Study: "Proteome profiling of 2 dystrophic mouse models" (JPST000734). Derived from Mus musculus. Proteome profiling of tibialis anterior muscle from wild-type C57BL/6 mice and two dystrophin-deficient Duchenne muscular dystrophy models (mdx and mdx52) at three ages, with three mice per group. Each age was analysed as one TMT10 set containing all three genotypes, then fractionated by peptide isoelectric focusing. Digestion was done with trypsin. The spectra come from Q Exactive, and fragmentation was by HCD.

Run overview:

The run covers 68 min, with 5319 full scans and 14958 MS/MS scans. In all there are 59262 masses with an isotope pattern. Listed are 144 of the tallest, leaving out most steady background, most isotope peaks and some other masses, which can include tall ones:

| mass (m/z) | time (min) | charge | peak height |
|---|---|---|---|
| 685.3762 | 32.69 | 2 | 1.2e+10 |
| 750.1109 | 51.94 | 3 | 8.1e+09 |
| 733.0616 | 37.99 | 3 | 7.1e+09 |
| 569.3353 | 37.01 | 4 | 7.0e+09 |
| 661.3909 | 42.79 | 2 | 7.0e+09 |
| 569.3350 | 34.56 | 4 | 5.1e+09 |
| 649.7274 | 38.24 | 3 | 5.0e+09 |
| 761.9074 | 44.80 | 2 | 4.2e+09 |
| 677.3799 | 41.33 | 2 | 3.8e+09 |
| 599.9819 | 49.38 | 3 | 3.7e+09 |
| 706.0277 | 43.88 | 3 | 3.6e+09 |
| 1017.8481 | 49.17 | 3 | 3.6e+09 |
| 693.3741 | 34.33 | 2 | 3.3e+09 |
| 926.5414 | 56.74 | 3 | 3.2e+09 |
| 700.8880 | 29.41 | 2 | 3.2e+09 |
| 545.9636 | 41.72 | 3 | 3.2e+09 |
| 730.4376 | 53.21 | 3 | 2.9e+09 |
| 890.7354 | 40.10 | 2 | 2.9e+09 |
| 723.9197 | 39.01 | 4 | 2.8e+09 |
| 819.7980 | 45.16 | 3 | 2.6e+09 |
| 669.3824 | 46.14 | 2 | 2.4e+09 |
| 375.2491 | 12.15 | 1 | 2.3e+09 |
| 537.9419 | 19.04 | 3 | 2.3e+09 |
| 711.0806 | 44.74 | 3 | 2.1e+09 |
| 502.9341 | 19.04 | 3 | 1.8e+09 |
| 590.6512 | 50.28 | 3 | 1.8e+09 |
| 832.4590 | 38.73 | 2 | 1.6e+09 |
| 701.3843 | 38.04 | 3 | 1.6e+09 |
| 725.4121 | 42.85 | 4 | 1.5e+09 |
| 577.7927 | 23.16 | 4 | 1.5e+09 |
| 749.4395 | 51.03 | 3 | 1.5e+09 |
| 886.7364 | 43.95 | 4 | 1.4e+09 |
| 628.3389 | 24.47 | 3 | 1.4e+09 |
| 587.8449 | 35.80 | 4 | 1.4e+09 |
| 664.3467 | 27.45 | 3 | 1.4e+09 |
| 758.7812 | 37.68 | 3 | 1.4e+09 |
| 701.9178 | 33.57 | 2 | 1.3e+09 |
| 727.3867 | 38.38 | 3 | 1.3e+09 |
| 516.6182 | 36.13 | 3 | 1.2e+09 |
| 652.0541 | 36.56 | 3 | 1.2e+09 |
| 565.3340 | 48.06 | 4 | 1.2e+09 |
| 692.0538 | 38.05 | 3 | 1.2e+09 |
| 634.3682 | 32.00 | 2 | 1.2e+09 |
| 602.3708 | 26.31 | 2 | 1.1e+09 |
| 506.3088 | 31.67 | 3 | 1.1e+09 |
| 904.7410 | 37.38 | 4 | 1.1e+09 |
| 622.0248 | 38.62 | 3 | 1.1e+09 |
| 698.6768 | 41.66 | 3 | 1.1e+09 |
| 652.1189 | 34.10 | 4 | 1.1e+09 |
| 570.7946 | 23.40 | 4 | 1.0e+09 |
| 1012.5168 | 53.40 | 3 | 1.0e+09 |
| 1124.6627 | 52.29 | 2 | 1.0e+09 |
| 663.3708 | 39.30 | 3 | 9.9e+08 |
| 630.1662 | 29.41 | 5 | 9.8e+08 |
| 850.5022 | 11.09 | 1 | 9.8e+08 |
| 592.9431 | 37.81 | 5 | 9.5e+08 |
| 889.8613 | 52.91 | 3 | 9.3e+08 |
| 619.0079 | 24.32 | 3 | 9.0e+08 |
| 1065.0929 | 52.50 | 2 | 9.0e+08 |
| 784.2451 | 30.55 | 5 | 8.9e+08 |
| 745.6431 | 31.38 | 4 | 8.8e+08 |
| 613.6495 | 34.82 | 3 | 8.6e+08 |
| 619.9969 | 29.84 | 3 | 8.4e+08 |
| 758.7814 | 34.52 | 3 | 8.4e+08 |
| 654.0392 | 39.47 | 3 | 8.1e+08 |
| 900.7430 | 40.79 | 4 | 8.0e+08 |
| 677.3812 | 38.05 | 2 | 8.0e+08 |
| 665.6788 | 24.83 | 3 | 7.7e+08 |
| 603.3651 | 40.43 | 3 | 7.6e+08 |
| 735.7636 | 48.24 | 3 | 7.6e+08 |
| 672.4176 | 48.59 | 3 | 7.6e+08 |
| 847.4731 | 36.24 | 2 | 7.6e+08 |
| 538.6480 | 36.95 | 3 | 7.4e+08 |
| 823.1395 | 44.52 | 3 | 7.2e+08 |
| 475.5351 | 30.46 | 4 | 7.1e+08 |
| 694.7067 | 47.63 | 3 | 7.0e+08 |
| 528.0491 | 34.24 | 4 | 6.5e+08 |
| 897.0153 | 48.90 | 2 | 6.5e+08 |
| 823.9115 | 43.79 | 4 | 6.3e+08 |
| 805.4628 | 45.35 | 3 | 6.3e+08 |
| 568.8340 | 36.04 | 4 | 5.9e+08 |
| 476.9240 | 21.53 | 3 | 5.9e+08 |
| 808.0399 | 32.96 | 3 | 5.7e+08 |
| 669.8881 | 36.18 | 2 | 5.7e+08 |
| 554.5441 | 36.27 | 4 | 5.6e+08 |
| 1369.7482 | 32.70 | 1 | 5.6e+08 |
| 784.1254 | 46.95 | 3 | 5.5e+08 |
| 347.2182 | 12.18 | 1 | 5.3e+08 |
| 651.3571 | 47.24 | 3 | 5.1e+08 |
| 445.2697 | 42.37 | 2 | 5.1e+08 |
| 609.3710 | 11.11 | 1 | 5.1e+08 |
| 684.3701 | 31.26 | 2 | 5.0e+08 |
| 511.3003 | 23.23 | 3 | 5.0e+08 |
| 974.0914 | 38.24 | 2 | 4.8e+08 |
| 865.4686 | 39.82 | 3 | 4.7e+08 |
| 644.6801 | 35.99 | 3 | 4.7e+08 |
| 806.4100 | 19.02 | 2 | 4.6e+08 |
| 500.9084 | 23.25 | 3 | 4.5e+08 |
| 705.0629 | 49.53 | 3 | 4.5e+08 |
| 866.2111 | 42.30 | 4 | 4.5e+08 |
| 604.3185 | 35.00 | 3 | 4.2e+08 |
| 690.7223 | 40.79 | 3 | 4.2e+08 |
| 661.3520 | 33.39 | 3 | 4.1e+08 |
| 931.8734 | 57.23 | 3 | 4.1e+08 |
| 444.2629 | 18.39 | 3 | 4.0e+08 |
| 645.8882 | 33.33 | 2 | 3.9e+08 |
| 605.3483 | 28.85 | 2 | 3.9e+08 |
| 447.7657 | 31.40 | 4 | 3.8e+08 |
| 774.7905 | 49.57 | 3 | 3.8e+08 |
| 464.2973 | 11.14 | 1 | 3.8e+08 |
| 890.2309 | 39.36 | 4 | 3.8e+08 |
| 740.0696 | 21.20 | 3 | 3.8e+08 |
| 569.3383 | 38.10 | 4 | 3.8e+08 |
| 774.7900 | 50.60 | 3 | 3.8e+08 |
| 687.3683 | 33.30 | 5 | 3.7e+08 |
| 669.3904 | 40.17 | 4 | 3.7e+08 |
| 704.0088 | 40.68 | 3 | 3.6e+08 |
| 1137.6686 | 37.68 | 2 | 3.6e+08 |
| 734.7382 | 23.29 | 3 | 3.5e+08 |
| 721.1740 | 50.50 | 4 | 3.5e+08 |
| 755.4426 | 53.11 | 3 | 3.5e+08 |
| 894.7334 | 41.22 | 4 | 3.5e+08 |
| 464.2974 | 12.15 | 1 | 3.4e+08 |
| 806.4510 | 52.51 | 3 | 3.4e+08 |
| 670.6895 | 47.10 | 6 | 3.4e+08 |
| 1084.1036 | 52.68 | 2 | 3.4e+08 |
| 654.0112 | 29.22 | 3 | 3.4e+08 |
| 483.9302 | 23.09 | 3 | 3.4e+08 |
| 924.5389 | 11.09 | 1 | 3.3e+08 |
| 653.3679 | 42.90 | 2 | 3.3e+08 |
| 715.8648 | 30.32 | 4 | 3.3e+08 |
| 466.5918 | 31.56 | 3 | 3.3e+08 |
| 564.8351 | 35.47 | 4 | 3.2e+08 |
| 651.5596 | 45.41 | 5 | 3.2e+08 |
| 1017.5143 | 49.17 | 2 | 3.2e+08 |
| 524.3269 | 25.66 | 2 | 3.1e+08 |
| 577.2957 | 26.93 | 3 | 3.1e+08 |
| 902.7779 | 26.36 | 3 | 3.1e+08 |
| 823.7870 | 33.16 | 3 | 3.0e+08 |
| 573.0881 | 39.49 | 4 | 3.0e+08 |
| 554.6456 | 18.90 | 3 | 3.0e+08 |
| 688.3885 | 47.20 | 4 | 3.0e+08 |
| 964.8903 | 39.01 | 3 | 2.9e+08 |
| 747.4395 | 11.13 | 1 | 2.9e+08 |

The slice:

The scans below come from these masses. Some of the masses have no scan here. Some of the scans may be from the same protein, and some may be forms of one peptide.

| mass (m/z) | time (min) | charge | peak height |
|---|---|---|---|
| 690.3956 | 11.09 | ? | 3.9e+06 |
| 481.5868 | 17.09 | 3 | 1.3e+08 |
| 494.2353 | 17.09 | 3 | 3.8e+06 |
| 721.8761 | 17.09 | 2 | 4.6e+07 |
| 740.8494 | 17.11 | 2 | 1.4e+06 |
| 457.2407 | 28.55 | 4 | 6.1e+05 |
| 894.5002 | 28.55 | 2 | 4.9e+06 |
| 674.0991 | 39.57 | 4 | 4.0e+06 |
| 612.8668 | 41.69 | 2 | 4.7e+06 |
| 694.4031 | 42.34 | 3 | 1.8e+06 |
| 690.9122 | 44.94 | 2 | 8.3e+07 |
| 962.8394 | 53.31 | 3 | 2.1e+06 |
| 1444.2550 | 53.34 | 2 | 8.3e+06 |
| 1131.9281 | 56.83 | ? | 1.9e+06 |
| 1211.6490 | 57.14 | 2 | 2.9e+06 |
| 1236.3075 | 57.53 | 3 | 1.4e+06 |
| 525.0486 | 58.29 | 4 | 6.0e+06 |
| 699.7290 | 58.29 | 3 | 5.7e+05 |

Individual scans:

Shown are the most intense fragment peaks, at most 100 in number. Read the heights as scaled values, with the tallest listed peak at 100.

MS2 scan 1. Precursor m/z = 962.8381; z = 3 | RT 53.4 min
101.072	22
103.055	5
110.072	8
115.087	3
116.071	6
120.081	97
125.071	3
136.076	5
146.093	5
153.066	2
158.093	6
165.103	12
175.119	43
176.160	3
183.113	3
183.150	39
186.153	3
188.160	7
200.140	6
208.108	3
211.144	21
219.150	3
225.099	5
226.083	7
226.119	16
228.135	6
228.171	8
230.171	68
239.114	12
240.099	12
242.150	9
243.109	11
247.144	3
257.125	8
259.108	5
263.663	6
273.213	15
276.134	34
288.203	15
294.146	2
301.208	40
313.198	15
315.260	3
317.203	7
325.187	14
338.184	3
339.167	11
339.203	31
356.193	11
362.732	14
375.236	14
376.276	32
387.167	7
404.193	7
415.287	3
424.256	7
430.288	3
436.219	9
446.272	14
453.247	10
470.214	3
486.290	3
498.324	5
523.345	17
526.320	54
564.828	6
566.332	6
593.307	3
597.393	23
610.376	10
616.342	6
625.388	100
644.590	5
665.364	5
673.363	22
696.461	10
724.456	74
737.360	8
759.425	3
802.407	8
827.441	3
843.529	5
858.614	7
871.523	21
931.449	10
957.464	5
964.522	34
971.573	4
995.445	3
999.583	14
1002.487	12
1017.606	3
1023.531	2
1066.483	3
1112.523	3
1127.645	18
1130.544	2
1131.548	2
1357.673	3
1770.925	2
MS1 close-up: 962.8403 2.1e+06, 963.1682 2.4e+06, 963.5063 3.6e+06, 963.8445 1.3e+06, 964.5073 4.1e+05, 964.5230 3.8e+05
Peak assignments:
* 101.072 = imm. Q
* 120.081 = imm. F
* 158.093 = y1-NH3
* 175.119 = y1
* 183.150 = internal PL-CO
* 200.140 = internal QV-CO
* 211.144 = internal PL
* 219.150 = internal VF-CO
* 226.119 = internal PQ
* 228.135 = internal QV
* 230.171 = cleaved tag
* 242.150 = internal LQ
* 243.109 = internal QN
* 247.144 = internal VF
* 257.125 = internal QQ
* 273.213 = a1
* 276.134 = internal FQ
* 288.203 = y2
* 301.208 = b1
* 325.187 = internal PQV
* 339.203 = internal QPL
* 356.193 = internal LQN
* 375.236 = y3
* 404.193 = internal FQQ
* 424.256 = internal PQVV
* 446.272 = y4
* 453.247 = internal PLQN
* 498.324 = a3
* 526.320 = b3
* 566.332 = internal PLQNL
* 593.307 = y5
* 597.393 = a4
* 616.342 = y6-CH4SO
* 625.388 = b4
* 673.363 = y7-CH4SO
* 696.461 = a5
* 724.456 = b5
* 737.360 = y7
* 802.407 = y8-CH4SO
* 843.529 = a6
* 871.523 = b6
* 931.449 = y9-CH4SO
* 995.445 = y9
* 999.583 = b7
* 1002.487 = y10-CH4SO
* 1066.483 = y10
* 1127.645 = b8
* 1130.544 = y11-CH4SO
* 1131.548 = y11-CH4SO M+1
* 1357.673 = y13-CH4SO
Hits:
- (tmt)-APQVVFQQPLQNLQAEEGSM(ox)ASLR [99%]
From: Obscurin (Obscn, A2AAJ9)

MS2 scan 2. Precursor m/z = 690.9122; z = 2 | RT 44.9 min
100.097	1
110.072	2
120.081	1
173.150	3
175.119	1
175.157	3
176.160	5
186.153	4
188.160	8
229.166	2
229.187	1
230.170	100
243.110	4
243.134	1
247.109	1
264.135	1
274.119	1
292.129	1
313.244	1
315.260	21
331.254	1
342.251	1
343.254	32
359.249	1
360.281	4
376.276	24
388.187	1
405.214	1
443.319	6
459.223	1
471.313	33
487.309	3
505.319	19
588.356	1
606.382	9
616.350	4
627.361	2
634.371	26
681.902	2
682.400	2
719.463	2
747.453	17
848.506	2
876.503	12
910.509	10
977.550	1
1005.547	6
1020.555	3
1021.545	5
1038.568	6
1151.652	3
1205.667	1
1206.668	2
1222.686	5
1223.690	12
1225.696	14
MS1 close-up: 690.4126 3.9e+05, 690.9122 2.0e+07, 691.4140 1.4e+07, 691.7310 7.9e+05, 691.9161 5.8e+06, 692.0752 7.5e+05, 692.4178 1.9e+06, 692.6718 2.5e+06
Peak assignments:
* 230.170 = cleaved tag
* 243.134 = internal LE
* 264.135 = internal QY-CO
* 292.129 = internal QY
* 315.260 = a1
* 343.254 = b1
* 359.249 = y1-NH3
* 376.276 = y1
* 405.214 = internal QYL
* 443.319 = a2
* 471.313 = b2
* 487.309 = y2-H2O
* 505.319 = y2
* 606.382 = a3
* 616.350 = y3-H2O
* 634.371 = b3
* 681.902 = prec-H2O^2+
* 682.400 = prec-NH3^2+
* 848.506 = a5
* 876.503 = b5
* 910.509 = y5
* 977.550 = a6
* 1005.547 = b6
* 1020.555 = y6-H2O
* 1021.545 = y6-NH3
* 1038.568 = y6
Hits:
- (tmt)-LQYLEEK(tmt) [99%]
From: Cardiomyopathy-associated protein 5 (Cmya5, Q70KF4)

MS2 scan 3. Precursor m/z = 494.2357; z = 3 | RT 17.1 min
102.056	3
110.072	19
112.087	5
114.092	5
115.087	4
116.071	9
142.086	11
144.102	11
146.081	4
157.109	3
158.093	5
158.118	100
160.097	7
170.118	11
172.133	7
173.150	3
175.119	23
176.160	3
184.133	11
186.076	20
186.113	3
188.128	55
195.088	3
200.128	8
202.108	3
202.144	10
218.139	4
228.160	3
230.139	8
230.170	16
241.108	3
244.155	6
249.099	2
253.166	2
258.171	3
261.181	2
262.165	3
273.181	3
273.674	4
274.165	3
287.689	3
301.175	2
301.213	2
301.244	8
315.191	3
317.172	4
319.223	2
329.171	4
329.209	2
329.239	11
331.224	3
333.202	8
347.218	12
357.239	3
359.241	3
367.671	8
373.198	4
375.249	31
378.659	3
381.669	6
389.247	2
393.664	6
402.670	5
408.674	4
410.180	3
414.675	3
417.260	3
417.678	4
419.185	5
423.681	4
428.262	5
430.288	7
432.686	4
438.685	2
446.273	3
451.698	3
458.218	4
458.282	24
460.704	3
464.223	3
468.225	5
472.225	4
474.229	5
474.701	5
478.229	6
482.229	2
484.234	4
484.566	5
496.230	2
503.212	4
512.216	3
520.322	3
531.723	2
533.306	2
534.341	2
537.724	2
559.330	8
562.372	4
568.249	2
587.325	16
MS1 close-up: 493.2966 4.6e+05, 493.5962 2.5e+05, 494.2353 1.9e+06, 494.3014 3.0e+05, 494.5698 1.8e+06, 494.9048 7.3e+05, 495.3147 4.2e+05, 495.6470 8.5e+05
Peak assignments:
* 102.056 = imm. E
* 110.072 = imm. H
* 112.087 = imm. R-NH3
* 157.109 = y1-H2O
* 158.093 = y1-NH3
* 175.119 = y1
* 230.170 = cleaved tag
* 301.244 = a1
* 329.239 = b1
* 359.241 = y3
* 381.669 = b4^2+
* 410.180 = b5^2+
* 428.262 = y4-H2O
* 430.288 = a2
* 446.273 = y4
* 458.282 = b2
* 474.701 = b6^2+
* 503.212 = y9-H2O^2+
* 512.216 = y9^2+
* 533.306 = y5
Hits:
- (tmt)-VEEHGESSALR with a calcium ion in place of two protons (+37.947 Da) (unlocalised) [90%]
From: Obscurin (Obscn, A2AAJ9)

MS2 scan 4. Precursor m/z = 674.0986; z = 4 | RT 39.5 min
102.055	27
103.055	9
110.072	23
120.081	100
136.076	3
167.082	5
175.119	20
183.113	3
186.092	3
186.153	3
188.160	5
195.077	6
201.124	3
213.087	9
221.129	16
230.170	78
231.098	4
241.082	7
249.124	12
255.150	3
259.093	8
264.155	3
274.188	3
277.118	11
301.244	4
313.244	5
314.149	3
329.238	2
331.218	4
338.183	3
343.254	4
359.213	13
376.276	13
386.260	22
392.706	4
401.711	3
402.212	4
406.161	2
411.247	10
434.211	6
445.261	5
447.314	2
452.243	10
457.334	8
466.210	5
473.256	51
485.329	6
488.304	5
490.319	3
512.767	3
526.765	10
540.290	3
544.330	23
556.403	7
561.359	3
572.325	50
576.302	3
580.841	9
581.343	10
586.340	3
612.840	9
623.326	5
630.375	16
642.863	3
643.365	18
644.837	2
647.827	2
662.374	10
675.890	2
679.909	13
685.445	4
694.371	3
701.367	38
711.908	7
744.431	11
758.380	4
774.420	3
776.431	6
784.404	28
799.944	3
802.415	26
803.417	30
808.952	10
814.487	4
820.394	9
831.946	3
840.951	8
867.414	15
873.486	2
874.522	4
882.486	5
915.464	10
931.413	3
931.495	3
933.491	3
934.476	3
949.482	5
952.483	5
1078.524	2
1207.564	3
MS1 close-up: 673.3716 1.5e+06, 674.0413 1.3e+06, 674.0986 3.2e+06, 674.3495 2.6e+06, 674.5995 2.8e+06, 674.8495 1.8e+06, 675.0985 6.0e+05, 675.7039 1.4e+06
Peak assignments:
* 102.055 = imm. E
* 110.072 = imm. H
* 120.081 = imm. F
* 175.119 = y1
* 213.087 = internal ET-H2O
* 221.129 = internal TF-CO
* 230.170 = cleaved tag
* 231.098 = internal ET
* 241.082 = internal EE-H2O
* 249.124 = internal TF
* 259.093 = internal EE
* 274.188 = y2
* 277.118 = internal FE
* 331.218 = a1
* 359.213 = b1
* 406.161 = internal FEE
* 411.247 = y3
* 434.211 = y7-CH4SO^2+
* 445.261 = a2
* 457.334 = internal VK(tmt)
* 466.210 = y7^2+
* 473.256 = b2
* 540.290 = y4
* 544.330 = a3
* 556.403 = internal VVK(tmt)
* 572.325 = b3
* 612.840 = y8-CH4SO^2+
* 623.326 = y5-CH4SO
* 644.837 = y8^2+
* 662.374 = y9-CH4SO^2+
* 685.445 = internal EVVK(tmt)
* 694.371 = y9^2+
* 701.367 = b4
* 774.420 = a5
* 784.404 = b5-H2O
* 802.415 = b5
* 867.414 = y7-CH4SO
* 931.413 = y7
* 949.482 = b6
* 1078.524 = b7
* 1207.564 = b8
Hits:
- (tmt)-ENVETFEEVVK(tmt)PM(ox)M(ox)EHVR [99%]
From: Hamartin (Tsc1, Q9EP53)

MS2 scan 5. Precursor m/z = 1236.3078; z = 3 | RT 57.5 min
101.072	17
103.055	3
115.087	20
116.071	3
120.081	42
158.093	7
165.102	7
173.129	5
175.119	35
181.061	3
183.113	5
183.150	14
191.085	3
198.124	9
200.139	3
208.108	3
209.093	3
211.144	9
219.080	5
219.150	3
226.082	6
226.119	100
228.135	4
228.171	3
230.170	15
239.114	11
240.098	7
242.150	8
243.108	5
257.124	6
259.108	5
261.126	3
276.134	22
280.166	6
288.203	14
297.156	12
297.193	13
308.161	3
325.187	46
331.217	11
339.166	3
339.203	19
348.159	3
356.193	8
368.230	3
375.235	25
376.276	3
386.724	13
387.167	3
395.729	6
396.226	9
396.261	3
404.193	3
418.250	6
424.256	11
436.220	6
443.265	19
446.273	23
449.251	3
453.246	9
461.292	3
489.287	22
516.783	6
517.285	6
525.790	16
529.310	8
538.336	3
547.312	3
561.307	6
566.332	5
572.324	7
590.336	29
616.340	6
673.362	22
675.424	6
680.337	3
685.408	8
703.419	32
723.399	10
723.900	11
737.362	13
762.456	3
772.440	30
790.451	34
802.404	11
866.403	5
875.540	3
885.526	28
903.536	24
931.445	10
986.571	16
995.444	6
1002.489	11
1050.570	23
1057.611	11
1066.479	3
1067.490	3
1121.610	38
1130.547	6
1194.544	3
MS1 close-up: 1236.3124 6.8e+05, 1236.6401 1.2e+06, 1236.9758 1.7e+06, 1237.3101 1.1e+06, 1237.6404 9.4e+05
Against scan 1, the neutral mass is about 820.41 Da heavier. The peaks in common include that scan's y1, y2, y3, y4, y7, y9 and y10. Shifted by that mass: scan 1's b1 to 1121.610 (b9 here).
Peak assignments:
* 101.072 = imm. Q
* 120.081 = imm. F
* 158.093 = y1-NH3
* 175.119 = y1
* 183.150 = internal PL-CO
* 191.085 = internal M(ox)A-CO
* 198.124 = internal PQ-CO
* 200.139 = internal QV-CO
* 211.144 = internal PL
* 219.080 = internal M(ox)A
* 226.119 = internal PQ
* 228.135 = internal QV
* 230.170 = cleaved tag
* 242.150 = internal LQ
* 243.108 = internal QN
* 257.124 = internal QQ
* 261.126 = internal IM(ox)
* 276.134 = internal FQ
* 288.203 = y2
* 297.156 = y5^2+
* 325.187 = internal PQV
* 331.217 = b1
* 339.203 = internal QPL
* 348.159 = internal SIM(ox)
* 356.193 = internal LQN
* 375.235 = y3
* 396.226 = internal APQV
* 404.193 = internal FQQ
* 418.250 = b2
* 424.256 = internal PQVV
* 446.273 = y4
* 453.246 = internal PLQN
* 461.292 = a3
* 489.287 = b3
* 529.310 = y5-CH4SO
* 566.332 = internal PLQNL
* 572.324 = b4-H2O
* 590.336 = b4
* 616.340 = y6-CH4SO
* 673.362 = y7-CH4SO
* 675.424 = a5
* 680.337 = y6
* 685.408 = b5-H2O
* 703.419 = b5
* 737.362 = y7
* 762.456 = a6
* 772.440 = b6-H2O
* 790.451 = b6
* 802.404 = y8-CH4SO
* 866.403 = y8
* 875.540 = a7
* 885.526 = b7-H2O
* 903.536 = b7
* 931.445 = y9-CH4SO
* 986.571 = b8-CH4SO
* 995.444 = y9
* 1002.489 = y10-CH4SO
* 1050.570 = b8
* 1057.611 = b9-CH4SO
* 1066.479 = y10
* 1067.490 = y10 M+1
* 1121.610 = b9
* 1130.547 = y11-CH4SO
* 1194.544 = y11
Hits:
- (tmt)-TSATLSIM(ox)APQVVFQQPLQNLQAEEGSM(ox)ASLR [99%]
From: Obscurin (Obscn, A2AAJ9)

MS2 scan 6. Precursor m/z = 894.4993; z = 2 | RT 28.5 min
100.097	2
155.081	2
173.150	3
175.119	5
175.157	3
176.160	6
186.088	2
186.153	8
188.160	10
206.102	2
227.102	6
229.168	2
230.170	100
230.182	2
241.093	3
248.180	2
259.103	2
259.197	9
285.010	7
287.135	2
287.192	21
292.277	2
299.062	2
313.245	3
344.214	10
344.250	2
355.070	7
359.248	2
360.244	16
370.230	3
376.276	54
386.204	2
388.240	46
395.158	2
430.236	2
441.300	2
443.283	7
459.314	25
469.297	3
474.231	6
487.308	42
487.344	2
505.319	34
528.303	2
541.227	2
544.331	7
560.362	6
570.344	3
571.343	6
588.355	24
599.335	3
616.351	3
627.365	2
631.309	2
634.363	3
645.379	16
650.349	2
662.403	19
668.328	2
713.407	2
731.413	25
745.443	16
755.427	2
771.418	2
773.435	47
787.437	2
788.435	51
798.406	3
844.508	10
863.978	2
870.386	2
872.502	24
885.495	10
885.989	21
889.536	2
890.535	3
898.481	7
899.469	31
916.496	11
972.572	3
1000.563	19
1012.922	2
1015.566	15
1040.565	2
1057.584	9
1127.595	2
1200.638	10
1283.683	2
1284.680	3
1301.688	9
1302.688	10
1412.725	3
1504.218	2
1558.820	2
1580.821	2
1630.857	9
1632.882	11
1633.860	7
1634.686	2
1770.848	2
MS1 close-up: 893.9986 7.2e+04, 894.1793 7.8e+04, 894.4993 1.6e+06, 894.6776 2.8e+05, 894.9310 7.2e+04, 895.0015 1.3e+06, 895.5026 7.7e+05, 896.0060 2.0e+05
Peak assignments:
* 155.081 = internal GP
* 186.088 = internal GQ
* 227.102 = internal PE
* 230.170 = cleaved tag
* 259.197 = a1
* 287.135 = internal TGQ
* 287.192 = b1
* 359.248 = y1-NH3
* 360.244 = a2
* 370.230 = b2-H2O
* 376.276 = y1
* 386.204 = internal VTGQ
* 388.240 = b2
* 459.314 = a3
* 469.297 = b3-H2O
* 487.308 = b3
* 505.319 = y2
* 560.362 = a4
* 570.344 = b4-H2O
* 588.355 = b4
* 616.351 = y3-H2O
* 627.365 = b5-H2O
* 634.363 = y3
* 645.379 = b5
* 713.407 = y4-H2O
* 731.413 = y4
* 745.443 = a6
* 755.427 = b6-H2O
* 773.435 = b6
* 788.435 = y5
* 844.508 = a7
* 872.502 = b7
* 885.495 = prec-H2O^2+
* 885.989 = prec-NH3^2+
* 898.481 = y6-H2O
* 899.469 = y6-NH3
* 916.496 = y6
* 972.572 = a8
* 1000.563 = b8
* 1015.566 = y7
* 1040.565 = b9-NH3
* 1057.584 = b9
* 1200.638 = y9
* 1283.683 = b11
* 1284.680 = b11 M+1
* 1301.688 = y10
* 1302.688 = y10 M+1
* 1412.725 = b12
Hits:
- (tmt)-GTVTGQVQGPEEK(tmt) [99%]
From: Acylphosphatase-2 (Acyp2, P56375)

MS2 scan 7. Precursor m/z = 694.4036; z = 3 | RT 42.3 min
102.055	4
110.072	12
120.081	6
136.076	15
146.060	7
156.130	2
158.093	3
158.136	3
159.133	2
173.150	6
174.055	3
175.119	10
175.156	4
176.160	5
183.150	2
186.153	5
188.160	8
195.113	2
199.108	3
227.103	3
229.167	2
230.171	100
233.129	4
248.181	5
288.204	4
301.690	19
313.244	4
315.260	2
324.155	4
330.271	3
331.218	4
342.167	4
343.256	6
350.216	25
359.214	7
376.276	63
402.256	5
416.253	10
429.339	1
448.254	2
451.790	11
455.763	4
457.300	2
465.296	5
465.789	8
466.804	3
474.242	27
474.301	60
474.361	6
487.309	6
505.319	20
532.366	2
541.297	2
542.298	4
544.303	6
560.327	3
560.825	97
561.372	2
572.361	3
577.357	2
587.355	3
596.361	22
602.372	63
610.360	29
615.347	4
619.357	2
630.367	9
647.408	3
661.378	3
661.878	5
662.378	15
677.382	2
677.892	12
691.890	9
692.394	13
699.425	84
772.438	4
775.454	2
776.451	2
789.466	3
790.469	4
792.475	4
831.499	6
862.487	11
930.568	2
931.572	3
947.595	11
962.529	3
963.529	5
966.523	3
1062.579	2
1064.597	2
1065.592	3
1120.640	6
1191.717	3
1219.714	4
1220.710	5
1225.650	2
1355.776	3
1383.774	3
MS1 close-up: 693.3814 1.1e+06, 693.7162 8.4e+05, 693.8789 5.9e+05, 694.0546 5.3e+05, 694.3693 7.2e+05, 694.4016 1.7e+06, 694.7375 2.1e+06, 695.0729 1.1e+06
Peak assignments:
* 102.055 = imm. E
* 136.076 = imm. Y
* 195.113 = internal PP
* 199.108 = internal PE-CO
* 227.103 = internal PE
* 230.171 = cleaved tag
* 301.690 = y3^2+
* 324.155 = internal PPE
* 331.218 = a1
* 350.216 = y4^2+
* 359.214 = b1
* 376.276 = y1
* 416.253 = b3^2+
* 465.789 = b4^2+
* 474.242 = b2
* 487.309 = y2-H2O
* 505.319 = y2
* 560.825 = b5^2+
* 572.361 = internal DK(tmt)V
* 602.372 = y3
* 610.360 = b6^2+
* 647.408 = internal K(tmt)VW(kyn)
* 691.890 = b7^2+
* 692.394 = b7^2+ M+1
* 699.425 = y4
* 831.499 = b3
* 862.487 = y5
* 930.568 = b4
* 1120.640 = b5
* 1191.717 = a6
* 1219.714 = b6
* 1220.710 = b6 M+1
Hits:
- (tmt)-EDK(tmt)VW(kyn)VYPPEK(tmt) [90%]
From: Hemopexin (Hpx, Q91X72)

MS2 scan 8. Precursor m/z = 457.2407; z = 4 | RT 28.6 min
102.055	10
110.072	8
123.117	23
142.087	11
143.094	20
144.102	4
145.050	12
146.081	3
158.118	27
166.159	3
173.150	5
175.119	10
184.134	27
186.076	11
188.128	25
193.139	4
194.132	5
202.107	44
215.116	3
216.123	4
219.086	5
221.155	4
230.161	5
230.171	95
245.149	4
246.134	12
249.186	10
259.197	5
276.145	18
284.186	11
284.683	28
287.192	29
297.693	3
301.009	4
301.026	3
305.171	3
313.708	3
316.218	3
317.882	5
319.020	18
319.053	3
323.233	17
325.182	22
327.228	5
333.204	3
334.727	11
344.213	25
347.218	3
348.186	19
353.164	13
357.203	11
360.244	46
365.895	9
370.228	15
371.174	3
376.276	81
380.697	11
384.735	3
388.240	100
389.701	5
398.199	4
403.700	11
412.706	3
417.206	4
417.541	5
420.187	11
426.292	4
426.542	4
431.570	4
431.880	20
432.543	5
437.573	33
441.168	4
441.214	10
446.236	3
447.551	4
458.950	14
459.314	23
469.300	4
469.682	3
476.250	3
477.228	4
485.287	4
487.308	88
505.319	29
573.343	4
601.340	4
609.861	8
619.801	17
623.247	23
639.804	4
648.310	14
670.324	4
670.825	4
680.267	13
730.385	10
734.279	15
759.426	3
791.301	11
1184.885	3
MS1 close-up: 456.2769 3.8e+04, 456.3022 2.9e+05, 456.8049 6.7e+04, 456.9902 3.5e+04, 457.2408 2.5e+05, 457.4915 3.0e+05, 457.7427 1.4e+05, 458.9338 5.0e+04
Compared with scan 6, this peptide measures about 37.95 Da heavier. The peaks in common include that scan's b1, b2, b3, y1 and y2.
Peak assignments:
* 102.055 = imm. E
* 230.171 = cleaved tag
* 259.197 = a1
* 287.192 = b1
* 360.244 = a2
* 370.228 = b2-H2O
* 376.276 = y1
* 388.240 = b2
* 459.314 = a3
* 469.300 = b3-H2O
* 487.308 = b3
* 505.319 = y2
* 619.801 = y9^2+
* 670.324 = y10^2+
* 670.825 = y10^2+ M+1
Hits:
- (tmt)-GTVTGQVQGPEEK(tmt) + a calcium ion in place of two protons (+37.947 Da) (site open) [90%]
From: Acylphosphatase-2 (Acyp2, P56375)

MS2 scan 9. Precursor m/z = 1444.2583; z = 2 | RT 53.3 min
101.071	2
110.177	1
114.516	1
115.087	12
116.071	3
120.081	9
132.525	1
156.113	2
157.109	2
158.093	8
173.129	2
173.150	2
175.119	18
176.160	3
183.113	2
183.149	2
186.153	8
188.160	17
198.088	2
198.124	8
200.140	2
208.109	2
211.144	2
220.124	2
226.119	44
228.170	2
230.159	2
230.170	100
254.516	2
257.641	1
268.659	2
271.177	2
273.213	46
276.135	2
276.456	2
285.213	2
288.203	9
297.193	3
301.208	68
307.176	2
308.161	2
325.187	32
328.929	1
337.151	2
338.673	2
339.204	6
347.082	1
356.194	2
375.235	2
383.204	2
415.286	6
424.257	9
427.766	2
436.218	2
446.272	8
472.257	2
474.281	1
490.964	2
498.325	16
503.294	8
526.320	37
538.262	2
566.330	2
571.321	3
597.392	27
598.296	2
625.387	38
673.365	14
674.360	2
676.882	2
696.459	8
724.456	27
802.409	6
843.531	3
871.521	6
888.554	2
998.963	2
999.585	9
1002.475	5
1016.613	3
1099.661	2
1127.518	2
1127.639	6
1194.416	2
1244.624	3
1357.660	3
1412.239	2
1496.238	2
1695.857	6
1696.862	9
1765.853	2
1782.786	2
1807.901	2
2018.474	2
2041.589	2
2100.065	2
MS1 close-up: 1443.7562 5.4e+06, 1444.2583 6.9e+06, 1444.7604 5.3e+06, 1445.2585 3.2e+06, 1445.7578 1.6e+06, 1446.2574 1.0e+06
Peak assignments:
* 101.071 = imm. Q
* 120.081 = imm. F
* 157.109 = y1-H2O
* 158.093 = y1-NH3
* 175.119 = y1
* 183.149 = internal PL-CO
* 198.124 = internal PQ-CO
* 211.144 = internal PL
* 226.119 = internal PQ
* 230.170 = cleaved tag
* 271.177 = y2-NH3
* 273.213 = a1
* 276.135 = internal FQ
* 288.203 = y2
* 301.208 = b1
* 325.187 = internal PQV
* 339.204 = internal QPL
* 356.194 = internal LQN
* 375.235 = y3
* 424.257 = internal PQVV
* 446.272 = y4
* 498.325 = a3
* 526.320 = b3
* 566.330 = internal PLQNL
* 571.321 = internal PQVVF
* 597.392 = a4
* 625.387 = b4
* 673.365 = y7-CH4SO
* 696.459 = a5
* 724.456 = b5
* 802.409 = y8-CH4SO
* 843.531 = a6
* 871.521 = b6
* 999.585 = b7
* 1127.639 = b8
* 1695.857 = y16-CH4SO
* 1696.862 = y16-CH4SO M+1
Hits:
- (tmt)-APQVVFQQPLQNLQAEEGSM(ox)ASLR isolated at M+1 [75%]
- (tmt)-APQVVFQQP(ox)LQNLQAEEGSMASLR isolated at M+1 [10%]
From: Obscurin (Obscn, A2AAJ9)

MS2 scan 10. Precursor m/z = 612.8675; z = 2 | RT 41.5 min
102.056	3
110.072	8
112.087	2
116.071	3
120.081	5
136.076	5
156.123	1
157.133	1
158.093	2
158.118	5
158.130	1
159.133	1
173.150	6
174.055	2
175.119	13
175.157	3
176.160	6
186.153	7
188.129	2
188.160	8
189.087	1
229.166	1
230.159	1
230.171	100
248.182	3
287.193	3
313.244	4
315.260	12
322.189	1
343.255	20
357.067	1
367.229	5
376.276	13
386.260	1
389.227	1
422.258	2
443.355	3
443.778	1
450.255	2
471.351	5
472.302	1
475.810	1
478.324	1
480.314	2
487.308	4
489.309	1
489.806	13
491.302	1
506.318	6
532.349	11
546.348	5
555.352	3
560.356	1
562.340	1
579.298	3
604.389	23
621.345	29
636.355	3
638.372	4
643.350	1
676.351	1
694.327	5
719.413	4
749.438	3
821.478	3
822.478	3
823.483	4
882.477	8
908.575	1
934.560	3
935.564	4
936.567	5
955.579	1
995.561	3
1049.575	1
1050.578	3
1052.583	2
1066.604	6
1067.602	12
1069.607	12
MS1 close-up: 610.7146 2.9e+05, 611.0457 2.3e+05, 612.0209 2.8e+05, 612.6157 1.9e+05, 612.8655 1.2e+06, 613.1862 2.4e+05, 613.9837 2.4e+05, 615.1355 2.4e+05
Peak assignments: -
Hits: unassigned

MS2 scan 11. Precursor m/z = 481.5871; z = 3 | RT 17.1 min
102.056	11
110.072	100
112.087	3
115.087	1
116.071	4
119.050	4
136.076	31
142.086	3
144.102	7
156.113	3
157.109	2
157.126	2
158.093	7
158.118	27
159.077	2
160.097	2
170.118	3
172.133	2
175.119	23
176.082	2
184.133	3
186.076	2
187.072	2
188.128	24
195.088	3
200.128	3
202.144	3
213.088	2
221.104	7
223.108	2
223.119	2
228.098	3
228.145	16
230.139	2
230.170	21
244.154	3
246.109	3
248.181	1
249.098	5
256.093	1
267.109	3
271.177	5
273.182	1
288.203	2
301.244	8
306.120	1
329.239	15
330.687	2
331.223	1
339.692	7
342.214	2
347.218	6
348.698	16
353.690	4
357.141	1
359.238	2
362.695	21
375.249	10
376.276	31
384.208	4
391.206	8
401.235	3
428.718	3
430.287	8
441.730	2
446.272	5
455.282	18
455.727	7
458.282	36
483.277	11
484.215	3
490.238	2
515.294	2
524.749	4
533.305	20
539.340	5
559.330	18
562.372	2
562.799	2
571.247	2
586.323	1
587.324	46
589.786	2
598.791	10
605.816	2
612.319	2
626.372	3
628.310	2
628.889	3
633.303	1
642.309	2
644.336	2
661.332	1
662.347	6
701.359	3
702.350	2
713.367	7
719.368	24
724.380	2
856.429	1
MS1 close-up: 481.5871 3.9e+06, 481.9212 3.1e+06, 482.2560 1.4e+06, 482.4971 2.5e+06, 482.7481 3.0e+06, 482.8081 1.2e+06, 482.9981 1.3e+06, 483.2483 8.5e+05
Compared with scan 3, the neutral mass is about 37.95 Da lighter. The peaks in common include scan 3's b1, b2, y1, y3, y4 and y5. Shifted by that mass, divided by the ion's charge: scan 3's b4^2+ to 362.695, b5^2+ to 391.206, b6^2+ to 455.727.
Peak assignments:
* 102.056 = imm. E
* 110.072 = imm. H
* 112.087 = imm. R-NH3
* 157.109 = y1-H2O
* 158.093 = y1-NH3
* 159.077 = internal SA
* 175.119 = y1
* 187.072 = internal GE
* 195.088 = internal HG
* 228.098 = internal SSA-H2O
* 230.170 = cleaved tag
* 246.109 = internal SSA
* 249.098 = internal EH-H2O
* 267.109 = internal EH
* 271.177 = y2-NH3
* 288.203 = y2
* 301.244 = a1
* 329.239 = b1
* 342.214 = y3-NH3
* 353.690 = b4-H2O^2+
* 359.238 = y3
* 362.695 = b4^2+
* 391.206 = b5^2+
* 428.718 = y8^2+
* 430.287 = a2
* 446.272 = y4
* 455.727 = b6^2+
* 458.282 = b2
* 490.238 = b7-H2O^2+
* 515.294 = y5-H2O
* 533.305 = y5
* 559.330 = a3
* 587.324 = b3
* 644.336 = y6-H2O
* 662.347 = y6
* 701.359 = y7-H2O
* 719.368 = y7
* 724.380 = b4
* 856.429 = y8
Hits:
- (tmt)-VEEHGESSALR [99%]
From: Obscurin (Obscn, A2AAJ9)

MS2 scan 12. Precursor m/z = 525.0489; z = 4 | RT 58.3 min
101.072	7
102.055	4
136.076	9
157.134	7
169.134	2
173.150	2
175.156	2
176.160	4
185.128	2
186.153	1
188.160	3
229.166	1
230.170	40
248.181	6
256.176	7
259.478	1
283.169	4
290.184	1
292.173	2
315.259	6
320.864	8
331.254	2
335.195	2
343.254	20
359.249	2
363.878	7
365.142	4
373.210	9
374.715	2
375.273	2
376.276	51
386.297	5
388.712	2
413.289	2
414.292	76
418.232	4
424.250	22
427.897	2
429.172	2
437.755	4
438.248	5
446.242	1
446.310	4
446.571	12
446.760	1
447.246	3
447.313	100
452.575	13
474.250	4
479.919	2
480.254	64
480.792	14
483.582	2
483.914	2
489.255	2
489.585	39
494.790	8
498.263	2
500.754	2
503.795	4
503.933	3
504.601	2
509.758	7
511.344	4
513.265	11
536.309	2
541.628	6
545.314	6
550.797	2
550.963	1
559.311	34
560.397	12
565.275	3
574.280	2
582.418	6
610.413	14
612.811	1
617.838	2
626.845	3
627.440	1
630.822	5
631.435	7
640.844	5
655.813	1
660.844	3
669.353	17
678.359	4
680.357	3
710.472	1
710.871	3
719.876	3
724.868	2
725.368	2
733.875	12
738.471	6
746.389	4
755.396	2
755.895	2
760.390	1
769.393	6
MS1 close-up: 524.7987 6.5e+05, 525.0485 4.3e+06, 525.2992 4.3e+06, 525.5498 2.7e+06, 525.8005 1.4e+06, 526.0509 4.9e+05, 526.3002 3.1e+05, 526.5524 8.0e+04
Peak assignments:
* 101.072 = imm. Q
* 102.055 = imm. E
* 136.076 = imm. Y
* 230.170 = cleaved tag
* 315.259 = a1
* 343.254 = b1
* 359.249 = y1-NH3
* 376.276 = y1
* 386.297 = a2
* 414.292 = b2
* 447.313 = y2
* 511.344 = b3
* 560.397 = y3
* 565.275 = y8-H2O^2+
* 574.280 = y8^2+
* 582.418 = a4
* 610.413 = b4
* 630.822 = y9^2+
* 631.435 = y4
* 680.357 = y10^2+
* 710.472 = a5
* 738.471 = b5
Hits:
- (tmt)-LAPVQVLEYGEAIAK(tmt) and a calcium ion in place of two protons (+37.947 Da), position not fixed by the fragments [90%]
From: Sorbin and SH3 domain-containing protein 1 (Sorbs1, Q62417)

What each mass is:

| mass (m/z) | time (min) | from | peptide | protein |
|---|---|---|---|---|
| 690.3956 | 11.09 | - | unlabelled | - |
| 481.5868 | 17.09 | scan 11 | (tmt)-VEEHGESSALR | Obscn |
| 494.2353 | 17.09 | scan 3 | (tmt)-VEEHGESSALR plus a calcium ion in place of two protons (+37.947 Da), site not determined | Obscn |
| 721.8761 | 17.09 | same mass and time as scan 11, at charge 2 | (tmt)-VEEHGESSALR | Obscn |
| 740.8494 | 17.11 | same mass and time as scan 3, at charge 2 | (tmt)-VEEHGESSALR with a calcium ion in place of two protons (+37.947 Da); the site is not settled | Obscn |
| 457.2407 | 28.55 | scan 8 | (tmt)-GTVTGQVQGPEEK(tmt) + a calcium ion in place of two protons (+37.947 Da) (site open) | Acyp2 |
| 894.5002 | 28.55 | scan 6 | (tmt)-GTVTGQVQGPEEK(tmt) | Acyp2 |
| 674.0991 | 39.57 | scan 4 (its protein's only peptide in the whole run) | (tmt)-ENVETFEEVVK(tmt)PM(ox)M(ox)EHVR | Tsc1 (rests on one peptide) |
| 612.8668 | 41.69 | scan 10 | unlabelled | - |
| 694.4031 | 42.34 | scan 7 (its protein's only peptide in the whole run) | (tmt)-EDK(tmt)VW(kyn)VYPPEK(tmt) | Hpx (rests on one peptide) |
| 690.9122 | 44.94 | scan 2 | (tmt)-LQYLEEK(tmt) | Cmya5 |
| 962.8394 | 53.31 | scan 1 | (tmt)-APQVVFQQPLQNLQAEEGSM(ox)ASLR | Obscn |
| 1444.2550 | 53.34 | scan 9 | (tmt)-APQVVFQQPLQNLQAEEGSM(ox)ASLR isolated at M+1 (site uncertain) | Obscn |
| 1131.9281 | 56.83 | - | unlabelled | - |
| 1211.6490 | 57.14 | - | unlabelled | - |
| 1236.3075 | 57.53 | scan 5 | (tmt)-TSATLSIM(ox)APQVVFQQPLQNLQAEEGSM(ox)ASLR | Obscn |
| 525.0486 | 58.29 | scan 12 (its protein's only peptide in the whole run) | (tmt)-LAPVQVLEYGEAIAK(tmt) and a calcium ion in place of two protons (+37.947 Da), position not fixed by the fragments | Sorbs1 (rests on one peptide) |
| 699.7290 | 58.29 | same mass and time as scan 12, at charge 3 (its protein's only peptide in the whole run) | (tmt)-LAPVQVLEYGEAIAK(tmt), carrying a calcium ion in place of two protons (+37.947 Da) at an undetermined site | Sorbs1 (rests on one peptide) |

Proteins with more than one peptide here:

- Scans 1, 3, 5, 9 and 11: 3 peptides of Obscurin (Obscn, A2AAJ9). These scans cover residues 159-169 and 4824-4855 of its 8886 residues.